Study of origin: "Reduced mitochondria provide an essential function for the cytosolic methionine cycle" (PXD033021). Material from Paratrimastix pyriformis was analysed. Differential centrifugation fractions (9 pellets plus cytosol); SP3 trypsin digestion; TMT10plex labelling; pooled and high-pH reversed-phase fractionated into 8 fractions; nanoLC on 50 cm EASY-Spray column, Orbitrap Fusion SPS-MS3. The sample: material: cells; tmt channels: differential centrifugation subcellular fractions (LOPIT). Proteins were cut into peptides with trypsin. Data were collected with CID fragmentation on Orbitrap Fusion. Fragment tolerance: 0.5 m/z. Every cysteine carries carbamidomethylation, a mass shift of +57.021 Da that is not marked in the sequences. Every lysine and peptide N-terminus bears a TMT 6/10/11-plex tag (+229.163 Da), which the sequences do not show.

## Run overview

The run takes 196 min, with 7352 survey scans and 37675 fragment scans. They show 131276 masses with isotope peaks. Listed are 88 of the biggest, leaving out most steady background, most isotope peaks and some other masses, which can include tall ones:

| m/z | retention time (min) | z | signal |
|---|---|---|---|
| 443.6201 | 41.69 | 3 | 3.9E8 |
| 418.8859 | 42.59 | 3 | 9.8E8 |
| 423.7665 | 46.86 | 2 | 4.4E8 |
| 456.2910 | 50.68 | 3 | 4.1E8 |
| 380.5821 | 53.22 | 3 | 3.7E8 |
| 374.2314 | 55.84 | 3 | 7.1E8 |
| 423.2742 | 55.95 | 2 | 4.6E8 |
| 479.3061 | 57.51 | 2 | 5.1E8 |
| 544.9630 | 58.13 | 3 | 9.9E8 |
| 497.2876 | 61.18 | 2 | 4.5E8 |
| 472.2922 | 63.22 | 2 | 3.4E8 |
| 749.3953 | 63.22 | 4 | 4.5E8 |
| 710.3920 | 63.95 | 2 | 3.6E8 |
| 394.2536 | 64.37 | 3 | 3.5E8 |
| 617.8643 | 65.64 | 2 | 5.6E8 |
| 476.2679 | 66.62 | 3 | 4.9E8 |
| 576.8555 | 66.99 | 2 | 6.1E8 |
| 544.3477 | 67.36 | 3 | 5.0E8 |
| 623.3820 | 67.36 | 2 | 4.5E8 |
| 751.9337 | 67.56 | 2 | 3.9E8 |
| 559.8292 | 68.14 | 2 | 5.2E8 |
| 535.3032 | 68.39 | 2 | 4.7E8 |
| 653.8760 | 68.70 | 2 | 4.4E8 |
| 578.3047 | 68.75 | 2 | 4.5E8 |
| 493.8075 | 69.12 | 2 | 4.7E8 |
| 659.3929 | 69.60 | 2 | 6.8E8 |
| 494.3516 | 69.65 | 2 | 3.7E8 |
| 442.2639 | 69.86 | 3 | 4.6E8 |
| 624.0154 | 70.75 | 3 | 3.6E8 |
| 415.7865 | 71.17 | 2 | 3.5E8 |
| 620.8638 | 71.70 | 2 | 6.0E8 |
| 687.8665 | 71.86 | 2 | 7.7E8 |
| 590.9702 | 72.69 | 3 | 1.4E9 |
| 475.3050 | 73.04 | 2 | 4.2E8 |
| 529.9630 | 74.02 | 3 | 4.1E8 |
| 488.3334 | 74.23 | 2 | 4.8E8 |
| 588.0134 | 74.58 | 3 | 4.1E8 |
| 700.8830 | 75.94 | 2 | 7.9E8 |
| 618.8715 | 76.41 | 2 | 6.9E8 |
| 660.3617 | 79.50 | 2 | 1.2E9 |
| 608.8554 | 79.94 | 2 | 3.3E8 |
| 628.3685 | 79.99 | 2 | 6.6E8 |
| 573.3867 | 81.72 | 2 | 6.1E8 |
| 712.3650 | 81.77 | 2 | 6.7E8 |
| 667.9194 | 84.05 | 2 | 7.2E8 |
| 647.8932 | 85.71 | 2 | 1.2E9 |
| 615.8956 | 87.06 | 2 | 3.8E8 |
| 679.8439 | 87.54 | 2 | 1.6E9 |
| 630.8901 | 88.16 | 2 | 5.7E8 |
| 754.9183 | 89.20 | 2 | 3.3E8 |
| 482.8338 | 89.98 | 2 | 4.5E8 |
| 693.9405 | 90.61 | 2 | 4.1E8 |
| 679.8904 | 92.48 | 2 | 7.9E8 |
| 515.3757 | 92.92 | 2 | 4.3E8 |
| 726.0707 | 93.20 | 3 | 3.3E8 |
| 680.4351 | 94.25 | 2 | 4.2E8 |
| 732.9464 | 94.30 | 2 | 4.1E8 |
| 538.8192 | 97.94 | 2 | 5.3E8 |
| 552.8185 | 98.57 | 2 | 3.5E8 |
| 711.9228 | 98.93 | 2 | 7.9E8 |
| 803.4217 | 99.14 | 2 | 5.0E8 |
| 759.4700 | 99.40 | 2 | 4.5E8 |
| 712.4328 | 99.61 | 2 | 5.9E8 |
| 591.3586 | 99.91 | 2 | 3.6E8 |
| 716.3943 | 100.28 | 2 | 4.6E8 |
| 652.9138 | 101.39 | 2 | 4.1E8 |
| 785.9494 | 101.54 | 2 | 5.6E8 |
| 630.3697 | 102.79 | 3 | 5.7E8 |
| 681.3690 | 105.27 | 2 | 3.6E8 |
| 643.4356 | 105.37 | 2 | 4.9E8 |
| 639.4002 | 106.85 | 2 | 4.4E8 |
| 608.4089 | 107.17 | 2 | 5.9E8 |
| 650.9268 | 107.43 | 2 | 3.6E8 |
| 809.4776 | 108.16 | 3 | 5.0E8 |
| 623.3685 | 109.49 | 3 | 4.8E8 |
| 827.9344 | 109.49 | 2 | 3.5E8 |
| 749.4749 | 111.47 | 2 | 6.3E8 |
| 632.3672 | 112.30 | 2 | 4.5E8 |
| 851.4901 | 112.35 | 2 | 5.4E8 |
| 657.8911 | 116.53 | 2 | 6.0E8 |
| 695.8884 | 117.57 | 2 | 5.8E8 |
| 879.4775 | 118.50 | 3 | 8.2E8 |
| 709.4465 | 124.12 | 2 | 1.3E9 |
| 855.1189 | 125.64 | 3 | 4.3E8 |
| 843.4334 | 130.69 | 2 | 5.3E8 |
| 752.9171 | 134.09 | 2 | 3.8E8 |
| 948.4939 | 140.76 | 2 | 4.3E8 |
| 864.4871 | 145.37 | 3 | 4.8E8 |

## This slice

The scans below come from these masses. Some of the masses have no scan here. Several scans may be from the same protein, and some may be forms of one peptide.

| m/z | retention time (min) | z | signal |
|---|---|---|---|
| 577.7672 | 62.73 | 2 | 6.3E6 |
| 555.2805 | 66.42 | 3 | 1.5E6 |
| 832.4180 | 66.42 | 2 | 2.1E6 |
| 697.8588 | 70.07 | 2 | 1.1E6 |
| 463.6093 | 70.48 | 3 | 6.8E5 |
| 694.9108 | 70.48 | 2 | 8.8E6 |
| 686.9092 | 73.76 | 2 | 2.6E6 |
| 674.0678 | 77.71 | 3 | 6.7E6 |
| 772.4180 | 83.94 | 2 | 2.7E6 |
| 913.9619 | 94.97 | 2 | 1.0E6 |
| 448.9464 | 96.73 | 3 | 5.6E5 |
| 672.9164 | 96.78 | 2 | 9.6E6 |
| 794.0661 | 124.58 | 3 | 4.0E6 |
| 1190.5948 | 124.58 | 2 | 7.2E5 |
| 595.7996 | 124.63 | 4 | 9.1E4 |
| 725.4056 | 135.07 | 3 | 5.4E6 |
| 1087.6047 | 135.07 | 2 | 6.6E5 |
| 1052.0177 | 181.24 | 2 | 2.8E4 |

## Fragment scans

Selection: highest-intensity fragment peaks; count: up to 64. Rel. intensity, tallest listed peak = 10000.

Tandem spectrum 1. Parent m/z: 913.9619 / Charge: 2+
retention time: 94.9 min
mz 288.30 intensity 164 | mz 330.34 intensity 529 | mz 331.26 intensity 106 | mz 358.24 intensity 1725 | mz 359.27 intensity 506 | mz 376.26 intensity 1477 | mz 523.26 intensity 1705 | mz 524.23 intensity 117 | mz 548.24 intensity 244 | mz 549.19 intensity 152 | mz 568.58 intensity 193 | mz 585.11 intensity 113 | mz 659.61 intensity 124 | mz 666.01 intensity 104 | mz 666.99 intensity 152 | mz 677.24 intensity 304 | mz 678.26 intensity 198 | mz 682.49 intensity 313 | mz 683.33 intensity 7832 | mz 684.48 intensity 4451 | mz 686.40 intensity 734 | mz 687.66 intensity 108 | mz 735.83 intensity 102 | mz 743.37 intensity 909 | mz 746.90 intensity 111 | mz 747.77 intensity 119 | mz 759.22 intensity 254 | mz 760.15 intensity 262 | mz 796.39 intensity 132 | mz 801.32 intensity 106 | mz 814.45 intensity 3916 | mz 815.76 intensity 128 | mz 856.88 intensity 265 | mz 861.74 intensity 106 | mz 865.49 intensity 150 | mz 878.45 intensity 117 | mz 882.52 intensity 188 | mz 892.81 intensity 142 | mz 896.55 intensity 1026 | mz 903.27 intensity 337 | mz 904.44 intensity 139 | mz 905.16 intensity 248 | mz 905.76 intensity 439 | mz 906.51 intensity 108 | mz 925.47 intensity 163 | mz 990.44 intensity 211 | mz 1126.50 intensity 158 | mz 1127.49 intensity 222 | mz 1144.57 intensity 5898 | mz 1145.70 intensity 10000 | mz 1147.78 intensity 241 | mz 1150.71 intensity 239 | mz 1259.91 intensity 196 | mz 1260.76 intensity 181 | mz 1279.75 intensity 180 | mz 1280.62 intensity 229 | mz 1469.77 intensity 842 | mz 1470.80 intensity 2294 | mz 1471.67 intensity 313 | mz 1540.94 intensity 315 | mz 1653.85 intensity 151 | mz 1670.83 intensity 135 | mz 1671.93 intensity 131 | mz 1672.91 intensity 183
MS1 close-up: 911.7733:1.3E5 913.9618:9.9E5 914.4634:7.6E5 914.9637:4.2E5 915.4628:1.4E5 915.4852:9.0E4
Fragment ions: 548.24 y(4) | 677.24 y(5) +E | 903.27 y(7) +PE | 990.44 y(8) +S | 1144.57 y(10) +PG | 1469.77 y(13) +PLD | 358.24 b(1) +Q | 683.33 b(4) +PLD | 1150.71 b(9) | 1127.49 y(10)-NH3 | 330.34 a(1) | 896.55 a(7) | 905.16 precursor-H2O++ | 359.27 b(1) iso1 | 684.48 b(4) iso1 | 904.44 y(7) iso1
Top hit: QPLDPGSPEEMELR
How sure: firm, 99%
Source protein: Queuosine 5'-phosphate N-glycosylase/hydrolase (PAPYR_9233, A0ABQ8U8V3)

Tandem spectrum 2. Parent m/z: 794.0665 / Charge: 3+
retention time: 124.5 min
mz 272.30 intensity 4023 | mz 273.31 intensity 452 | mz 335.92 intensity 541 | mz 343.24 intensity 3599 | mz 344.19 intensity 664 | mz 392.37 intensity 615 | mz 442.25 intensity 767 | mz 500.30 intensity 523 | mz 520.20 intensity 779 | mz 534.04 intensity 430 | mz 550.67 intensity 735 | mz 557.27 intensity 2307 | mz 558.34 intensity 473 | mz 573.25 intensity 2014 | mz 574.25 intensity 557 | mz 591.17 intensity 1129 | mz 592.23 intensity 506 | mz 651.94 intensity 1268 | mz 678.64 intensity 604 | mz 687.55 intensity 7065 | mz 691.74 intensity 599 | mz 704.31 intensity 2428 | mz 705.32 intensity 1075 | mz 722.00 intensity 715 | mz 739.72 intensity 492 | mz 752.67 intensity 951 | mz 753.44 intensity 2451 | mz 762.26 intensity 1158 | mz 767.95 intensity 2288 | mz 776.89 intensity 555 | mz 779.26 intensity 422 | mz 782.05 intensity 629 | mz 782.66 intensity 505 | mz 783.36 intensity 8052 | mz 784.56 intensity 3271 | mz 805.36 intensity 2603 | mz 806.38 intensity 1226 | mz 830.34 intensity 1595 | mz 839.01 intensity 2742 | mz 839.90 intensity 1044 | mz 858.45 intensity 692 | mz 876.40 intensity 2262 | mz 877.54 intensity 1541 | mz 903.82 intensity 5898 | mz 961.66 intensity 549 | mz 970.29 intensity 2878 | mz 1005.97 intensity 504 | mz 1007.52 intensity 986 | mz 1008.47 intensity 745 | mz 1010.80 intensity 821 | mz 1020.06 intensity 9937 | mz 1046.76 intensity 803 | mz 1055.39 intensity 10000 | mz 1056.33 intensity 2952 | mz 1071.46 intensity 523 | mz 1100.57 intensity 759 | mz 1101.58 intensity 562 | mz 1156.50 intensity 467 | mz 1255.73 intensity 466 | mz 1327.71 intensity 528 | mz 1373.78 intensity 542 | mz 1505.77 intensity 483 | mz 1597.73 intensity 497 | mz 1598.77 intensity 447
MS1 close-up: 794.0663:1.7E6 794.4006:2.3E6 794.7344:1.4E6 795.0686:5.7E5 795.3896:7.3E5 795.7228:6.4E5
Fragment ions: 272.30 y(2) +PR | 343.24 y(3) +A | 442.25 y(4) +V | 557.27 y(5) +D | 704.31 y(6) +F | 805.36 y(7) +T | 876.40 y(8) +A | 1007.52 y(9) +M | 1597.73 y(15) | 573.25 b(3) +TNQ | 783.36 b(5) +PL | 1100.57 b(8) +PGY | 651.94 b(10)++ +SD | 1373.78 b(11) +A | 687.55 b(11)++ | 752.67 b(12)++ +M | 839.01 b(14)++ +AT | 970.29 b(16)++ +FD | 1055.39 b(18)++ +VA | 858.45 y(8)-H2O | 779.26 b(13)-H2O++ | 830.34 b(14)-H2O++ or b(14)-NH3++ | 558.34 y(5) iso1 | 574.25 b(3) iso1 | 705.32 y(6) iso1 | 806.38 y(7) iso1 | 877.54 y(8) iso1 | 1008.47 y(9) iso1 | 1101.58 b(8) iso1 | 1598.77 y(15) iso1
Top hit: TNQPLPGYSDAMATFDVAPR
How sure: firm, 99%
Source protein: E3 ubiquitin-protein ligase HECTD1 (PAPYR_9172, A0ABQ8UEP8)

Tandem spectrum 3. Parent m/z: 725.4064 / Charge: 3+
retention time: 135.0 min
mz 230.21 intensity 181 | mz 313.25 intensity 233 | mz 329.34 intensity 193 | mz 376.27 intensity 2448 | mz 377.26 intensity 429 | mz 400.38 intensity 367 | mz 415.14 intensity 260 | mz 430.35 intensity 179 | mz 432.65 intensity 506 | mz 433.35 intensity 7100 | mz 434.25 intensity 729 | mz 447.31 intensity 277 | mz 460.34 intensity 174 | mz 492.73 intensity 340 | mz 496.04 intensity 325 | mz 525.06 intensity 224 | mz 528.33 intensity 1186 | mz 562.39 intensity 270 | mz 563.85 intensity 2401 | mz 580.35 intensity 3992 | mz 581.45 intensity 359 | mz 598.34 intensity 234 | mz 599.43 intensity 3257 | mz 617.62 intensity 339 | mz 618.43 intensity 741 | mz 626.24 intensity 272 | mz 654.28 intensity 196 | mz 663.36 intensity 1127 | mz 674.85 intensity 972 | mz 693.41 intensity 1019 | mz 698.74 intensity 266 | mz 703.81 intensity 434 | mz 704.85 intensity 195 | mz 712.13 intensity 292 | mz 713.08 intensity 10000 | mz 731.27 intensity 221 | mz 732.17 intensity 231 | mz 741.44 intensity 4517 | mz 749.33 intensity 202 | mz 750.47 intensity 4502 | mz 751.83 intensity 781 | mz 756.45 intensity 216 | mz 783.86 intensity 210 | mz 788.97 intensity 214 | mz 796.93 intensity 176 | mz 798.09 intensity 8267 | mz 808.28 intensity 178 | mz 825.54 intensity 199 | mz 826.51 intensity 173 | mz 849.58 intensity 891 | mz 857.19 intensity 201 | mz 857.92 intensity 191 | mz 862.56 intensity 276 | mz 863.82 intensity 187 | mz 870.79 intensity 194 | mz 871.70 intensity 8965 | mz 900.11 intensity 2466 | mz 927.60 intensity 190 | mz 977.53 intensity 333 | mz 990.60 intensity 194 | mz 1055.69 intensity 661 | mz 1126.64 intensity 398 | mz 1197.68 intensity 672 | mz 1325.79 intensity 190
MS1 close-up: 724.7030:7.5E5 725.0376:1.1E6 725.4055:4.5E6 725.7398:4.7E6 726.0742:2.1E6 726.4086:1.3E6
Fragment ions: 376.27 y(1) +K | 433.35 y(2) +G | 580.35 y(3) +F | 693.41 y(4) +L | 750.47 y(5) +G | 849.58 y(6) +V | 977.53 y(7) +Q | 525.06 y(8)++ +A | 400.38 b(2) +VA | 1055.69 b(8) | 528.33 b(8)++ | 1126.64 b(9) +A | 563.85 b(9)++ | 1197.68 b(10) +A | 599.43 b(10)++ | 1325.79 b(11) +Q | 663.36 b(11)++ | 713.08 b(12)++ +V | 741.44 b(13)++ +G | 798.09 b(14)++ +L | 871.70 b(15)++ +F | 900.11 b(16)++ +G | 562.39 y(3)-H2O | 788.97 b(14)-H2O++ | 862.56 b(15)-H2O++ | 377.26 y(1) iso1 | 434.25 y(2) iso1 | 581.45 y(3) iso1
Top hit: VAPEWDGAAAQVGLFGK
How sure: firm, 99%
Source protein: E3 ubiquitin-protein ligase HECTD1 (PAPYR_9172, A0ABQ8UEP8)

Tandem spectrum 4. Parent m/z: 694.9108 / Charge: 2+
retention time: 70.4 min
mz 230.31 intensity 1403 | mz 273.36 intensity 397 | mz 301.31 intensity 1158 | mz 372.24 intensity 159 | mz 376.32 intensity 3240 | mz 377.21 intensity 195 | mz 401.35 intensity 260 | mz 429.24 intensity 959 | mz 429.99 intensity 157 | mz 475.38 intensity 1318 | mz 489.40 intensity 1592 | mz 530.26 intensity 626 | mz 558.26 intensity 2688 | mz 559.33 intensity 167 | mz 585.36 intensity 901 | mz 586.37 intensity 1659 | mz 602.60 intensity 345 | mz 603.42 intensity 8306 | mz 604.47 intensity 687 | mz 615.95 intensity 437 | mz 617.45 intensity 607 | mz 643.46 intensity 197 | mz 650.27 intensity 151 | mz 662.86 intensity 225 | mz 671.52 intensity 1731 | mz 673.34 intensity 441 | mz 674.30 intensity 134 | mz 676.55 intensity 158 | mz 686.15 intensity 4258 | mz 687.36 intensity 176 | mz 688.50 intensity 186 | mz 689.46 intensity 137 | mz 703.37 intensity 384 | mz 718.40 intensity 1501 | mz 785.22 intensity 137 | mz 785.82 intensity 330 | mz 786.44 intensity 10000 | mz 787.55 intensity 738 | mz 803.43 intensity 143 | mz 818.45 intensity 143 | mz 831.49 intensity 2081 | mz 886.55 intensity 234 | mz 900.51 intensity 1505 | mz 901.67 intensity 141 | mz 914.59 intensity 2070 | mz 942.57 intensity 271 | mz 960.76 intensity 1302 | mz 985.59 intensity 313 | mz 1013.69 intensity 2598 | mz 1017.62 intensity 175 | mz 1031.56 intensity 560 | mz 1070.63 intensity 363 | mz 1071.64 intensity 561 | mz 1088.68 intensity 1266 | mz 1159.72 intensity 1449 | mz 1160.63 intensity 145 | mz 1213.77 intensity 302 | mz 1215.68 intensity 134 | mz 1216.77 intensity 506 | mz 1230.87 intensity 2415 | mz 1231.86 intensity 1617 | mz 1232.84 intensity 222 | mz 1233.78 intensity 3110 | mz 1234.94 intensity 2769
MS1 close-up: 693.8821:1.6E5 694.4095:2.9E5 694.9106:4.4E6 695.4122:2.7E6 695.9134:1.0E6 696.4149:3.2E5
Fragment ions: 376.32 y(1) +K | 475.38 y(2) +V | 603.42 y(3) +Q | 718.40 y(4) +D | 831.49 y(5) +L | 960.76 y(6) +E | 1088.68 y(7) +Q | 301.31 b(1) +A | 429.24 b(2) +Q | 558.26 b(3) +E | 671.52 b(4) +L | 786.44 b(5) +D | 914.59 b(6) +Q | 1013.69 b(7) +V | 585.36 y(3)-H2O | 586.37 y(3)-NH3 | 942.57 y(6)-H2O | 1070.63 y(7)-H2O | 1071.64 y(7)-NH3 | 273.36 a(1) | 401.35 a(2) | 530.26 a(3) | 886.55 a(6) | 985.59 a(7) | 686.15 precursor-H2O++ | 377.21 y(1) iso1 | 559.33 b(3) iso1 | 604.47 y(3) iso1 | 787.55 b(5) iso1
Top hit: AQELDQVK
How sure: firm, 99%
Source protein: E3 ubiquitin-protein ligase HECTD1 (PAPYR_9172, A0ABQ8UEP8)

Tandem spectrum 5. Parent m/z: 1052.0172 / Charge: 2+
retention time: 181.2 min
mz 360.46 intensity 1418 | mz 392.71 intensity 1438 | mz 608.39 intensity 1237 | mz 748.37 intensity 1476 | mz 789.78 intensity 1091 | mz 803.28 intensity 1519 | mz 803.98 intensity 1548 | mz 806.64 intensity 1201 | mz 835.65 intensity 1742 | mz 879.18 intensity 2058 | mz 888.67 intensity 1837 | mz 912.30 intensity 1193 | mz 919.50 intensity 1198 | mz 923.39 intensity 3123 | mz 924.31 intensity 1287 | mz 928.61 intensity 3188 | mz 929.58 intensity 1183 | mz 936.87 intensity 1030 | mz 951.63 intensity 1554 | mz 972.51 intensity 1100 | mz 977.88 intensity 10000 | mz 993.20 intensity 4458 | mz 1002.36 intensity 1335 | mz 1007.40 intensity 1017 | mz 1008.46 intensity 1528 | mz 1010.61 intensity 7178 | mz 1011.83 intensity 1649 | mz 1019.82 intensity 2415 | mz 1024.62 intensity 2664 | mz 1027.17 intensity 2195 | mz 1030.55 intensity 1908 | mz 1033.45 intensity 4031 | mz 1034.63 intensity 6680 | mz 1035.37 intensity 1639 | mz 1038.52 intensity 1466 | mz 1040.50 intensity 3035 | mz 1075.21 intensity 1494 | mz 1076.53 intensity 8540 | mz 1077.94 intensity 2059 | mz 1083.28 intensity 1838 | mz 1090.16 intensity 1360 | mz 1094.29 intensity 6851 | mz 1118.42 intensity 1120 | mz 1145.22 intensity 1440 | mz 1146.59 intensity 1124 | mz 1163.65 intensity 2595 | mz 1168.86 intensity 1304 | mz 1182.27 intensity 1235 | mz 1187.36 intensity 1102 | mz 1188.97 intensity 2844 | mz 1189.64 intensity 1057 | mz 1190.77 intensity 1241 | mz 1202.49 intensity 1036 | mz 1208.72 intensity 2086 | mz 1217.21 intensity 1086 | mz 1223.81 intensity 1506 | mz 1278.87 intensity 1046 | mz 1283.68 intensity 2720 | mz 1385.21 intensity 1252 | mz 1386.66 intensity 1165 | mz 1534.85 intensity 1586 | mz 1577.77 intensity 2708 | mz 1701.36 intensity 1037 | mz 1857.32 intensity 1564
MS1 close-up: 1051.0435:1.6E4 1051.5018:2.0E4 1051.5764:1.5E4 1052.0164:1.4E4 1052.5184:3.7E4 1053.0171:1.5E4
Fragment ions: none
Top hit: no reliable match

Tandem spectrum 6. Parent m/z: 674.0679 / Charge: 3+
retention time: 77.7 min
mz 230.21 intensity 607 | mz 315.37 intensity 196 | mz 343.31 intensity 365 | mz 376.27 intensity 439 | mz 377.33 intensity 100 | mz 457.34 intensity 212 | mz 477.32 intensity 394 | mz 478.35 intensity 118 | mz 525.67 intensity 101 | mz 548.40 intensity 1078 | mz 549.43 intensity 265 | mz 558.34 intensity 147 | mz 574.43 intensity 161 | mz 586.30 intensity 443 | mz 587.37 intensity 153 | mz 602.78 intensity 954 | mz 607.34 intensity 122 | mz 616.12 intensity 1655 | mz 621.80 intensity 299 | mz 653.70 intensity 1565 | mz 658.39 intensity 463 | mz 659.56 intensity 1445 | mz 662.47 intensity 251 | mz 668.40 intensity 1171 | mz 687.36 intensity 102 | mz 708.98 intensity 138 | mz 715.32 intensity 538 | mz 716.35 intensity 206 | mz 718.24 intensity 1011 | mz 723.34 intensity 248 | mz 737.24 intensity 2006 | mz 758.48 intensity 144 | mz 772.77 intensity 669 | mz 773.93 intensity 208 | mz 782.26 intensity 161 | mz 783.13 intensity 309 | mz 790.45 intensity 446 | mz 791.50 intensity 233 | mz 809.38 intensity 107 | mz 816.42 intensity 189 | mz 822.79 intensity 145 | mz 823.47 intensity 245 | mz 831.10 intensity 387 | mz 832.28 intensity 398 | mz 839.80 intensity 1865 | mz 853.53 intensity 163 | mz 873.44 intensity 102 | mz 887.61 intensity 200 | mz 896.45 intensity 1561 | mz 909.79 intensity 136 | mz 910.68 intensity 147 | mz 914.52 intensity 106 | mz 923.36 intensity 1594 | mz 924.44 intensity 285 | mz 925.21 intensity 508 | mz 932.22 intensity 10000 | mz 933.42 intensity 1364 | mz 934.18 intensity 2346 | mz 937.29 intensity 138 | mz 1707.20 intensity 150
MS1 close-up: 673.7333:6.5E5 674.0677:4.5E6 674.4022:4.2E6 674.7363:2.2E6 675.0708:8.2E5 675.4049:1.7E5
Fragment ions: 376.27 y(1) +K | 477.32 y(2) +T | 548.40 y(3) +A | 790.45 y(5) +LE | 602.78 y(7)++ +GK | 653.70 y(8)++ +T | 718.24 y(9)++ +E | 839.80 y(11)++ +NE | 343.31 b(1) +L | 457.34 b(2) +N | 586.30 b(3) +E | 715.32 b(4) +E | 816.42 b(5) +T | 873.44 b(6) +G | 616.12 b(7)++ +K | 737.24 b(9)++ +LE | 772.77 b(10)++ +A | 668.40 precursor-H2O+++ | 377.33 y(1) iso1 | 478.35 y(2) iso1 | 549.43 y(3) iso1 | 587.37 b(3) iso1 | 716.35 b(4) iso1 | 791.50 y(5) iso1
Top hit: LNEETGKLEATK
How sure: firm, 99%
Source protein: UDP-N-acetylglucosamine--dolichyl-phosphate N-acetylglucosaminephosphotransferase (PAPYR_813, A0ABQ8UUJ2)

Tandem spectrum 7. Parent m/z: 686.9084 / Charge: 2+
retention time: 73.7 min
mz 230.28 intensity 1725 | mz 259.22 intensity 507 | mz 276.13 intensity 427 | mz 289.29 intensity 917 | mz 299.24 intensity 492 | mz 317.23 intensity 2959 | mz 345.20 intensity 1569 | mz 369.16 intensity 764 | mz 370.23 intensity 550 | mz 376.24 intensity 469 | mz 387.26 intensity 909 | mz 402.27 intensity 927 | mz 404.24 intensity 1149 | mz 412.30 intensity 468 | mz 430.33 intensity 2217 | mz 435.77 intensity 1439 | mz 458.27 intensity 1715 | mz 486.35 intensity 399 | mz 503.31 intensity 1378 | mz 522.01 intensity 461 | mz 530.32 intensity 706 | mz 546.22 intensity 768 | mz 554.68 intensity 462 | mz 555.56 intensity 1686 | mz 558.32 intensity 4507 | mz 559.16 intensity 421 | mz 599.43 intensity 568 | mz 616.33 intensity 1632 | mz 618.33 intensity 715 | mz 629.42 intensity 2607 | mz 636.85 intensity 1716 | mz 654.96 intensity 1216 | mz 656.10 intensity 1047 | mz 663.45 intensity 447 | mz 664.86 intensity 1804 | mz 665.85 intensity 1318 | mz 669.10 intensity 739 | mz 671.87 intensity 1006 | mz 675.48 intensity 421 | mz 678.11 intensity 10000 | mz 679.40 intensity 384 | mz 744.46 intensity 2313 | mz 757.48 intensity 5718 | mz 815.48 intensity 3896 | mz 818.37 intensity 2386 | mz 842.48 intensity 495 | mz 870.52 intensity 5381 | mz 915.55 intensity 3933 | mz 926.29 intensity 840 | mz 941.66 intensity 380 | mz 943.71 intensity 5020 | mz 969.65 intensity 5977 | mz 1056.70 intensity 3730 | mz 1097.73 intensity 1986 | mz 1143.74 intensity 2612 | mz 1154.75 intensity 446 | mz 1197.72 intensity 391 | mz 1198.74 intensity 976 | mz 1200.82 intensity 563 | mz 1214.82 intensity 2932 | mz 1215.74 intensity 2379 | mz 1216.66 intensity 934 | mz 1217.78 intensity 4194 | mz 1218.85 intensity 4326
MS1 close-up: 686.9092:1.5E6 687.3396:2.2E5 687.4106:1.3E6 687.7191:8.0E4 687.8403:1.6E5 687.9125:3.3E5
Fragment ions: 276.13 y(2) +TR | 404.24 y(3) +Q | 503.31 y(4) +V | 616.33 y(5) +L | 744.46 y(6) +Q | 815.48 y(7) +A | 943.71 y(8) +Q | 1056.70 y(9) +L | 317.23 b(1) +S | 430.33 b(2) +L | 558.32 b(3) +Q | 629.42 b(4) +A | 757.48 b(5) +Q | 870.52 b(6) +L | 969.65 b(7) +V | 1097.73 b(8) +Q | 1198.74 b(9) +T | 259.22 y(2)-NH3 | 387.26 y(3)-NH3 | 486.35 y(4)-NH3 | 599.43 y(5)-NH3 | 412.30 b(2)-H2O | 289.29 a(1) | 402.27 a(2) | 530.32 a(3) | 842.48 a(6) | 941.66 a(7) | 678.11 precursor-H2O++ | 559.16 b(3) iso1
Top hit: SLQAQLVQTR
How sure: firm, 99%
Source protein: E3 ubiquitin-protein ligase HECTD1 (PAPYR_9172, A0ABQ8UEP8)

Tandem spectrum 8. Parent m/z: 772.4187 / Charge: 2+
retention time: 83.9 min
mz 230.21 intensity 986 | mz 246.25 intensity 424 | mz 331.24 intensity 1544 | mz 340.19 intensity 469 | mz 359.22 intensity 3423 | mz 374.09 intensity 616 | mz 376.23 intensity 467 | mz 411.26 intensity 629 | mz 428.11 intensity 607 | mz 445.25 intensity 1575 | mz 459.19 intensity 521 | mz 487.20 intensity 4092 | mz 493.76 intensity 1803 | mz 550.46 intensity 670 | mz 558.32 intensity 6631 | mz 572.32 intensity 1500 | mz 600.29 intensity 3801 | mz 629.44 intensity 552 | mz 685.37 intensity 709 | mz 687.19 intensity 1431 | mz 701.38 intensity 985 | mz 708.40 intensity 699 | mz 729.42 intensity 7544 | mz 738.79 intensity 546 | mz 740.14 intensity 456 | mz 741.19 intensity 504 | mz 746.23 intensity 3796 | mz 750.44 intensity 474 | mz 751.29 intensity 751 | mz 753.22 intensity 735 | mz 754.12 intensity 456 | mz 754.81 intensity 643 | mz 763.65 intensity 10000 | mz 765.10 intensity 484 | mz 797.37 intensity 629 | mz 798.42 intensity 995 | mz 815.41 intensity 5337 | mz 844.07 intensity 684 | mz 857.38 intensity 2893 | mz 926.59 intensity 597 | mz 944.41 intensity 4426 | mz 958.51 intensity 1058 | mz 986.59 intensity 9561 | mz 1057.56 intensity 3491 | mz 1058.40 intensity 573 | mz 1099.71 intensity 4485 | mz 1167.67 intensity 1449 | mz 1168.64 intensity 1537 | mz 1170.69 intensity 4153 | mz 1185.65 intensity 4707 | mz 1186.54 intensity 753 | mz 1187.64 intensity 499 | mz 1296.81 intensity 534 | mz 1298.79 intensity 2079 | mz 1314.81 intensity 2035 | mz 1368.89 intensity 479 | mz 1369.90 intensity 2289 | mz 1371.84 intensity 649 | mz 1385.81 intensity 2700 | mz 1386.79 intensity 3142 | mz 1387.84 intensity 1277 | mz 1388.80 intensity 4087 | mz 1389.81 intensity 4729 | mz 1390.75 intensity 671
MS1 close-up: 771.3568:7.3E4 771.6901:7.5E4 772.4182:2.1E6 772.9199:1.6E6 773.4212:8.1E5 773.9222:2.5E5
Fragment ions: 246.25 y(2) +AR | 374.09 y(3) +Q | 445.25 y(4) +A | 558.32 y(5) +L | 687.19 y(6) +E | 815.41 y(7) +Q | 944.41 y(8) +E | 1057.56 y(9) +L | 1185.65 y(10) +Q | 359.22 b(1) +E | 487.20 b(2) +Q | 600.29 b(3) +L | 729.42 b(4) +E | 857.38 b(5) +Q | 986.59 b(6) +E | 1099.71 b(7) +L | 1170.69 b(8) +A | 1298.79 b(9) +Q | 1369.90 b(10) +A | 428.11 y(4)-NH3 | 797.37 y(7)-H2O | 798.42 y(7)-NH3 | 926.59 y(8)-H2O | 1167.67 y(10)-H2O | 1168.64 y(10)-NH3 | 331.24 a(1) | 459.19 a(2) | 572.32 a(3) | 701.38 a(4) | 958.51 a(6) | 763.65 precursor-H2O++ | 1058.40 y(9) iso1 | 1186.54 y(10) iso1
Top hit: EQLEQELAQAR
How sure: firm, 99%
Source protein: E3 ubiquitin-protein ligase HECTD1 (PAPYR_9172, A0ABQ8UEP8)

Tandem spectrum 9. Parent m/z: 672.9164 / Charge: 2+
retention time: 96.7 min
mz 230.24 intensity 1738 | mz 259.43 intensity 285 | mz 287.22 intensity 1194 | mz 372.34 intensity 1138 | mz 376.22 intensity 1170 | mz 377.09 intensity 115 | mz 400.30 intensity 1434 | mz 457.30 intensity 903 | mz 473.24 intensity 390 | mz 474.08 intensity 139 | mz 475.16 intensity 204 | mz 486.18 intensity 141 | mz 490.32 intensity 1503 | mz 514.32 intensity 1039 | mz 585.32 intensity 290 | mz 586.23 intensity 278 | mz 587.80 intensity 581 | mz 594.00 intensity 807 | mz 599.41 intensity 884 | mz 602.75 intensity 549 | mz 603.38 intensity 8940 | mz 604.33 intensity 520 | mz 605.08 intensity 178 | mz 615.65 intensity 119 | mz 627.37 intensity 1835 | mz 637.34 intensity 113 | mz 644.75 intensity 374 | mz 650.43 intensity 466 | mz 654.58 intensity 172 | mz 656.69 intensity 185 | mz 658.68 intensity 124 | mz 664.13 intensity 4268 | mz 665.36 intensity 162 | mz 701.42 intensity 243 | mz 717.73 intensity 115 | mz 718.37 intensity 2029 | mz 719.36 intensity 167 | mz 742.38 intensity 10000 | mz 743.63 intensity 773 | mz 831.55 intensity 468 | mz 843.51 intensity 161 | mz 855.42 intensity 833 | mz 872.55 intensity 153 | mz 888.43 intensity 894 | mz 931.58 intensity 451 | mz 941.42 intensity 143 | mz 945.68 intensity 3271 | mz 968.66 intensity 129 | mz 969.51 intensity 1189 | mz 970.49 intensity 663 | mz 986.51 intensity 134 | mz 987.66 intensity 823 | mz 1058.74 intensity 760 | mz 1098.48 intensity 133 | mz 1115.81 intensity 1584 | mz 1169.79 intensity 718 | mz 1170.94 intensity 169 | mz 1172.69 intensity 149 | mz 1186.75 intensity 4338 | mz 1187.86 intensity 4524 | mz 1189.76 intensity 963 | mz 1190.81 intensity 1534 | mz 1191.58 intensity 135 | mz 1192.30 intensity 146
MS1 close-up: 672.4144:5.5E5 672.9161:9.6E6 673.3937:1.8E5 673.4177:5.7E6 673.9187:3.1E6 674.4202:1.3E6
Fragment ions: 376.22 y(1) +K | 490.32 y(2) +N | 603.38 y(3) +L | 718.37 y(4) +D | 831.55 y(5) +I | 888.43 y(6) +G | 945.68 y(7) +G | 1058.74 y(8) +L | 287.22 b(1) +G | 400.30 b(2) +L | 457.30 b(3) +G | 514.32 b(4) +G | 627.37 b(5) +I | 742.38 b(6) +D | 855.42 b(7) +L | 969.51 b(8) +N | 585.32 y(3)-H2O | 701.42 y(4)-NH3 | 372.34 a(2) | 599.41 a(5) | 664.13 precursor-H2O++ | 377.09 y(1) iso1 | 604.33 y(3) iso1 | 719.36 y(4) iso1 | 970.49 b(8) iso1
Top hit: GLGGIDLNK
How sure: firm, 99%
Source protein: UDP-N-acetylglucosamine--dolichyl-phosphate N-acetylglucosaminephosphotransferase (PAPYR_813, A0ABQ8UUJ2)

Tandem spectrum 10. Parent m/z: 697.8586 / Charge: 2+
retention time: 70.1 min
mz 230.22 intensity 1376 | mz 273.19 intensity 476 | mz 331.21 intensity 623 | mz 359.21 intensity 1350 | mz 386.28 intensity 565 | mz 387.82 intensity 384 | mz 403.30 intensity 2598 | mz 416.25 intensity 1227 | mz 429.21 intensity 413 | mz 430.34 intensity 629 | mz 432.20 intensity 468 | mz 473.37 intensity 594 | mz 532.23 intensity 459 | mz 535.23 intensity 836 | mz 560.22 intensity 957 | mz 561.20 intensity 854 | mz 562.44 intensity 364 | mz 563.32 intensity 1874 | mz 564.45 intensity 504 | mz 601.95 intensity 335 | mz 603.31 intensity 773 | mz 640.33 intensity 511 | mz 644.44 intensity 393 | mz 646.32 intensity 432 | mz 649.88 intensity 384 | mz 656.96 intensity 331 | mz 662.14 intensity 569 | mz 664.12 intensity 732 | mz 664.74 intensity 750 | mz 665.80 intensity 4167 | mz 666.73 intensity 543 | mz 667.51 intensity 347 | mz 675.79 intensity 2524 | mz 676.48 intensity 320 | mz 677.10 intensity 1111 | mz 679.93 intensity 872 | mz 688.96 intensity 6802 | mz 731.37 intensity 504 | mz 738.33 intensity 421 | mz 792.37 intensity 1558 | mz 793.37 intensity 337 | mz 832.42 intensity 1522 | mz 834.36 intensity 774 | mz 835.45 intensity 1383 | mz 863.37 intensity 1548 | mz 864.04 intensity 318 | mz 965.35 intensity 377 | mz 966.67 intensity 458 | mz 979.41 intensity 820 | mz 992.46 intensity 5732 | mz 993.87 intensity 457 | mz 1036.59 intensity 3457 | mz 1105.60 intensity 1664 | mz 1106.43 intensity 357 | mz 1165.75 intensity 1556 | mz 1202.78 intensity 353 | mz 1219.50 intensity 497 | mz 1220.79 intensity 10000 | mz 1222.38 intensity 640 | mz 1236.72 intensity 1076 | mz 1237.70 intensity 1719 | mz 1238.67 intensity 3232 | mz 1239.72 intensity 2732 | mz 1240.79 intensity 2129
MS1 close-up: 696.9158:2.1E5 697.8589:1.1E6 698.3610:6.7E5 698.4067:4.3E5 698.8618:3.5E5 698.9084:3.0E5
Fragment ions: 403.30 y(3) +IDR | 532.23 y(4) +E | 603.31 y(5) +A | 731.37 y(6) +Q | 832.42 y(7) +T | 979.41 y(8) +F | 1036.59 y(9) +G | 359.21 b(1) +E | 416.25 b(2) +G | 563.32 b(3) +F | 792.37 b(5) +TQ | 863.37 b(6) +A | 992.46 b(7) +E | 1105.60 b(8) +I | 1220.79 b(9) +D | 273.19 y(2)-NH3 | 386.28 y(3)-NH3 | 646.32 b(4)-H2O | 331.21 a(1) | 535.23 a(3) | 835.45 a(6) | 688.96 precursor-H2O++ | 564.45 b(3) iso1 | 793.37 b(5) iso1 | 1106.43 b(8) iso1
Top hit: EGFTQAEIDR
How sure: firm, 99%
Source protein: Xanthine and CO dehydrogenases maturation factor (PAPYR_7998, A0ABQ8UF04)

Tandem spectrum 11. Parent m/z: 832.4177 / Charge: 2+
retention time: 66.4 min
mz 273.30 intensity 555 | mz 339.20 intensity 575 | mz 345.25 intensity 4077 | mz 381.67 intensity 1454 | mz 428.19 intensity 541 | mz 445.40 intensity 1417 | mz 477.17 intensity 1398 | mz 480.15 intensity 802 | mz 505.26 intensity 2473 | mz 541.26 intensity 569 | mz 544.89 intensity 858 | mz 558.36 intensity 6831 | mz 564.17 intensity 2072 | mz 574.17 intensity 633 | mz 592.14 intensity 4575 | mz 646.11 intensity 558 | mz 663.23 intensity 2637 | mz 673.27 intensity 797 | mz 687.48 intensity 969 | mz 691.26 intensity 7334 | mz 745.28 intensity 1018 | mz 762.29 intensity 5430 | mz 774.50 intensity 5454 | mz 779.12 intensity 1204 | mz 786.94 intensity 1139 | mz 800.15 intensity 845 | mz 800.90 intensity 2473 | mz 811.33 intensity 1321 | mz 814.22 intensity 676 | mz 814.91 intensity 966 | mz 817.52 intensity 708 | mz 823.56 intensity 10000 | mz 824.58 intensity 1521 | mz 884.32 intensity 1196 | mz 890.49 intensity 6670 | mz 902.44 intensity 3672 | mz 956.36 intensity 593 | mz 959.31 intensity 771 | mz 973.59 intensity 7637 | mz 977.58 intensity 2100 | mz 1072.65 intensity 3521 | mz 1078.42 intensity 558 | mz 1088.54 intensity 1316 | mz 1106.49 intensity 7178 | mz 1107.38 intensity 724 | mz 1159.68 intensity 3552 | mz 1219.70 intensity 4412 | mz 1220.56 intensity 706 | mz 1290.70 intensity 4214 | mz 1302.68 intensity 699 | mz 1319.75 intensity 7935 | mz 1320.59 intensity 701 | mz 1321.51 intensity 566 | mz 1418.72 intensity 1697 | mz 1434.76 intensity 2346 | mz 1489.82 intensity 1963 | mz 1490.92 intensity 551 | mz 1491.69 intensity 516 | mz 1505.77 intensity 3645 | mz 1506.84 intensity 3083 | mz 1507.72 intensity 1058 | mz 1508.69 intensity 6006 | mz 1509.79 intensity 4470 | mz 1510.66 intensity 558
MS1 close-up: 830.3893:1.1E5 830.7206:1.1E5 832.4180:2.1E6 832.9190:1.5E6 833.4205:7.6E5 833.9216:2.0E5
Fragment ions: 445.40 y(4) | 558.36 y(5) +L | 687.48 y(6) +E | 774.50 y(7) +S | 902.44 y(8) +Q | 973.59 y(9) +A | 1072.65 y(10) +V | 1159.68 y(11) +S | 1319.75 y(12) +C | 345.25 b(1) +D | 505.26 b(2) +C | 691.26 b(4) +SV | 762.29 b(5) +A | 890.49 b(6) +Q | 977.58 b(7) +S | 1106.49 b(8) +E | 1219.70 b(9) +L | 1290.70 b(10) +A | 1418.72 b(11) +Q | 1489.82 b(12) +A | 428.19 y(4)-NH3 | 541.26 y(5)-NH3 | 1302.68 y(12)-NH3 | 574.17 b(3)-H2O | 673.27 b(4)-H2O | 1088.54 b(8)-H2O | 477.17 a(2) | 823.56 precursor-H2O++ | 1107.38 b(8) iso1 | 1220.56 b(9) iso1 | 1320.59 y(12) iso1 | 1490.92 b(12) iso1
Top hit: DCSVAQSELAQAR
How sure: firm, 99%
Source protein: E3 ubiquitin-protein ligase HECTD1 (PAPYR_9172, A0ABQ8UEP8)

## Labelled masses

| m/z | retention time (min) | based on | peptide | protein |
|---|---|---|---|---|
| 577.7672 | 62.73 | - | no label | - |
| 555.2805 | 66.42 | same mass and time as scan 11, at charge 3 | DCSVAQSELAQAR | E3 ubiquitin-protein ligase HECTD1 (A0ABQ8UEP8) |
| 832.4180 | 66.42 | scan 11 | DCSVAQSELAQAR | E3 ubiquitin-protein ligase HECTD1 (A0ABQ8UEP8) |
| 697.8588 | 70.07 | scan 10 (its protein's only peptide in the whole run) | EGFTQAEIDR | Xanthine and CO dehydrogenases maturation factor (A0ABQ8UF04) (rests on one peptide) |
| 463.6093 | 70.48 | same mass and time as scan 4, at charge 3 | AQELDQVK | E3 ubiquitin-protein ligase HECTD1 (A0ABQ8UEP8) |
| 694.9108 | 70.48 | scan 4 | AQELDQVK | E3 ubiquitin-protein ligase HECTD1 (A0ABQ8UEP8) |
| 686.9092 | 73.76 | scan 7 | SLQAQLVQTR | E3 ubiquitin-protein ligase HECTD1 (A0ABQ8UEP8) |
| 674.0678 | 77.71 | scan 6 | LNEETGKLEATK | UDP-N-acetylglucosamine--dolichyl-phosphate N-acetylglucosaminephosphotransferase (A0ABQ8UUJ2) |
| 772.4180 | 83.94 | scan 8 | EQLEQELAQAR | E3 ubiquitin-protein ligase HECTD1 (A0ABQ8UEP8) |
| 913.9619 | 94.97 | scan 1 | QPLDPGSPEEMELR | Queuosine 5'-phosphate N-glycosylase/hydrolase (A0ABQ8U8V3) |
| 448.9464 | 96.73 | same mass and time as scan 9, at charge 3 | GLGGIDLNK | UDP-N-acetylglucosamine--dolichyl-phosphate N-acetylglucosaminephosphotransferase (A0ABQ8UUJ2) |
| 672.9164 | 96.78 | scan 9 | GLGGIDLNK | UDP-N-acetylglucosamine--dolichyl-phosphate N-acetylglucosaminephosphotransferase (A0ABQ8UUJ2) |
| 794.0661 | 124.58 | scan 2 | TNQPLPGYSDAMATFDVAPR | E3 ubiquitin-protein ligase HECTD1 (A0ABQ8UEP8) |
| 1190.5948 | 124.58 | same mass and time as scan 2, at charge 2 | TNQPLPGYSDAMATFDVAPR | E3 ubiquitin-protein ligase HECTD1 (A0ABQ8UEP8) |
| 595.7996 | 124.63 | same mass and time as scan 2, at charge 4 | TNQPLPGYSDAMATFDVAPR | E3 ubiquitin-protein ligase HECTD1 (A0ABQ8UEP8) |
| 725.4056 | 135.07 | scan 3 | VAPEWDGAAAQVGLFGK | E3 ubiquitin-protein ligase HECTD1 (A0ABQ8UEP8) |
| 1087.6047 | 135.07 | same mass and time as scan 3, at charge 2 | VAPEWDGAAAQVGLFGK | E3 ubiquitin-protein ligase HECTD1 (A0ABQ8UEP8) |
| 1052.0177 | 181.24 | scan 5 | no label | - |

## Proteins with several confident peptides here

- Scans 2, 3, 4, 7, 8 and 11: 6 peptides of E3 ubiquitin-protein ligase HECTD1 (PAPYR_9172, A0ABQ8UEP8). These scans cover residues 112-128, 147-156, 282-292, 323-330, 403-415 and 712-731 of its 794 residues.
- Scans 6 and 9: 2 peptides of UDP-N-acetylglucosamine--dolichyl-phosphate N-acetylglucosaminephosphotransferase (PAPYR_813, A0ABQ8UUJ2). These scans cover residues 52-60 and 321-332 of its 3148 residues.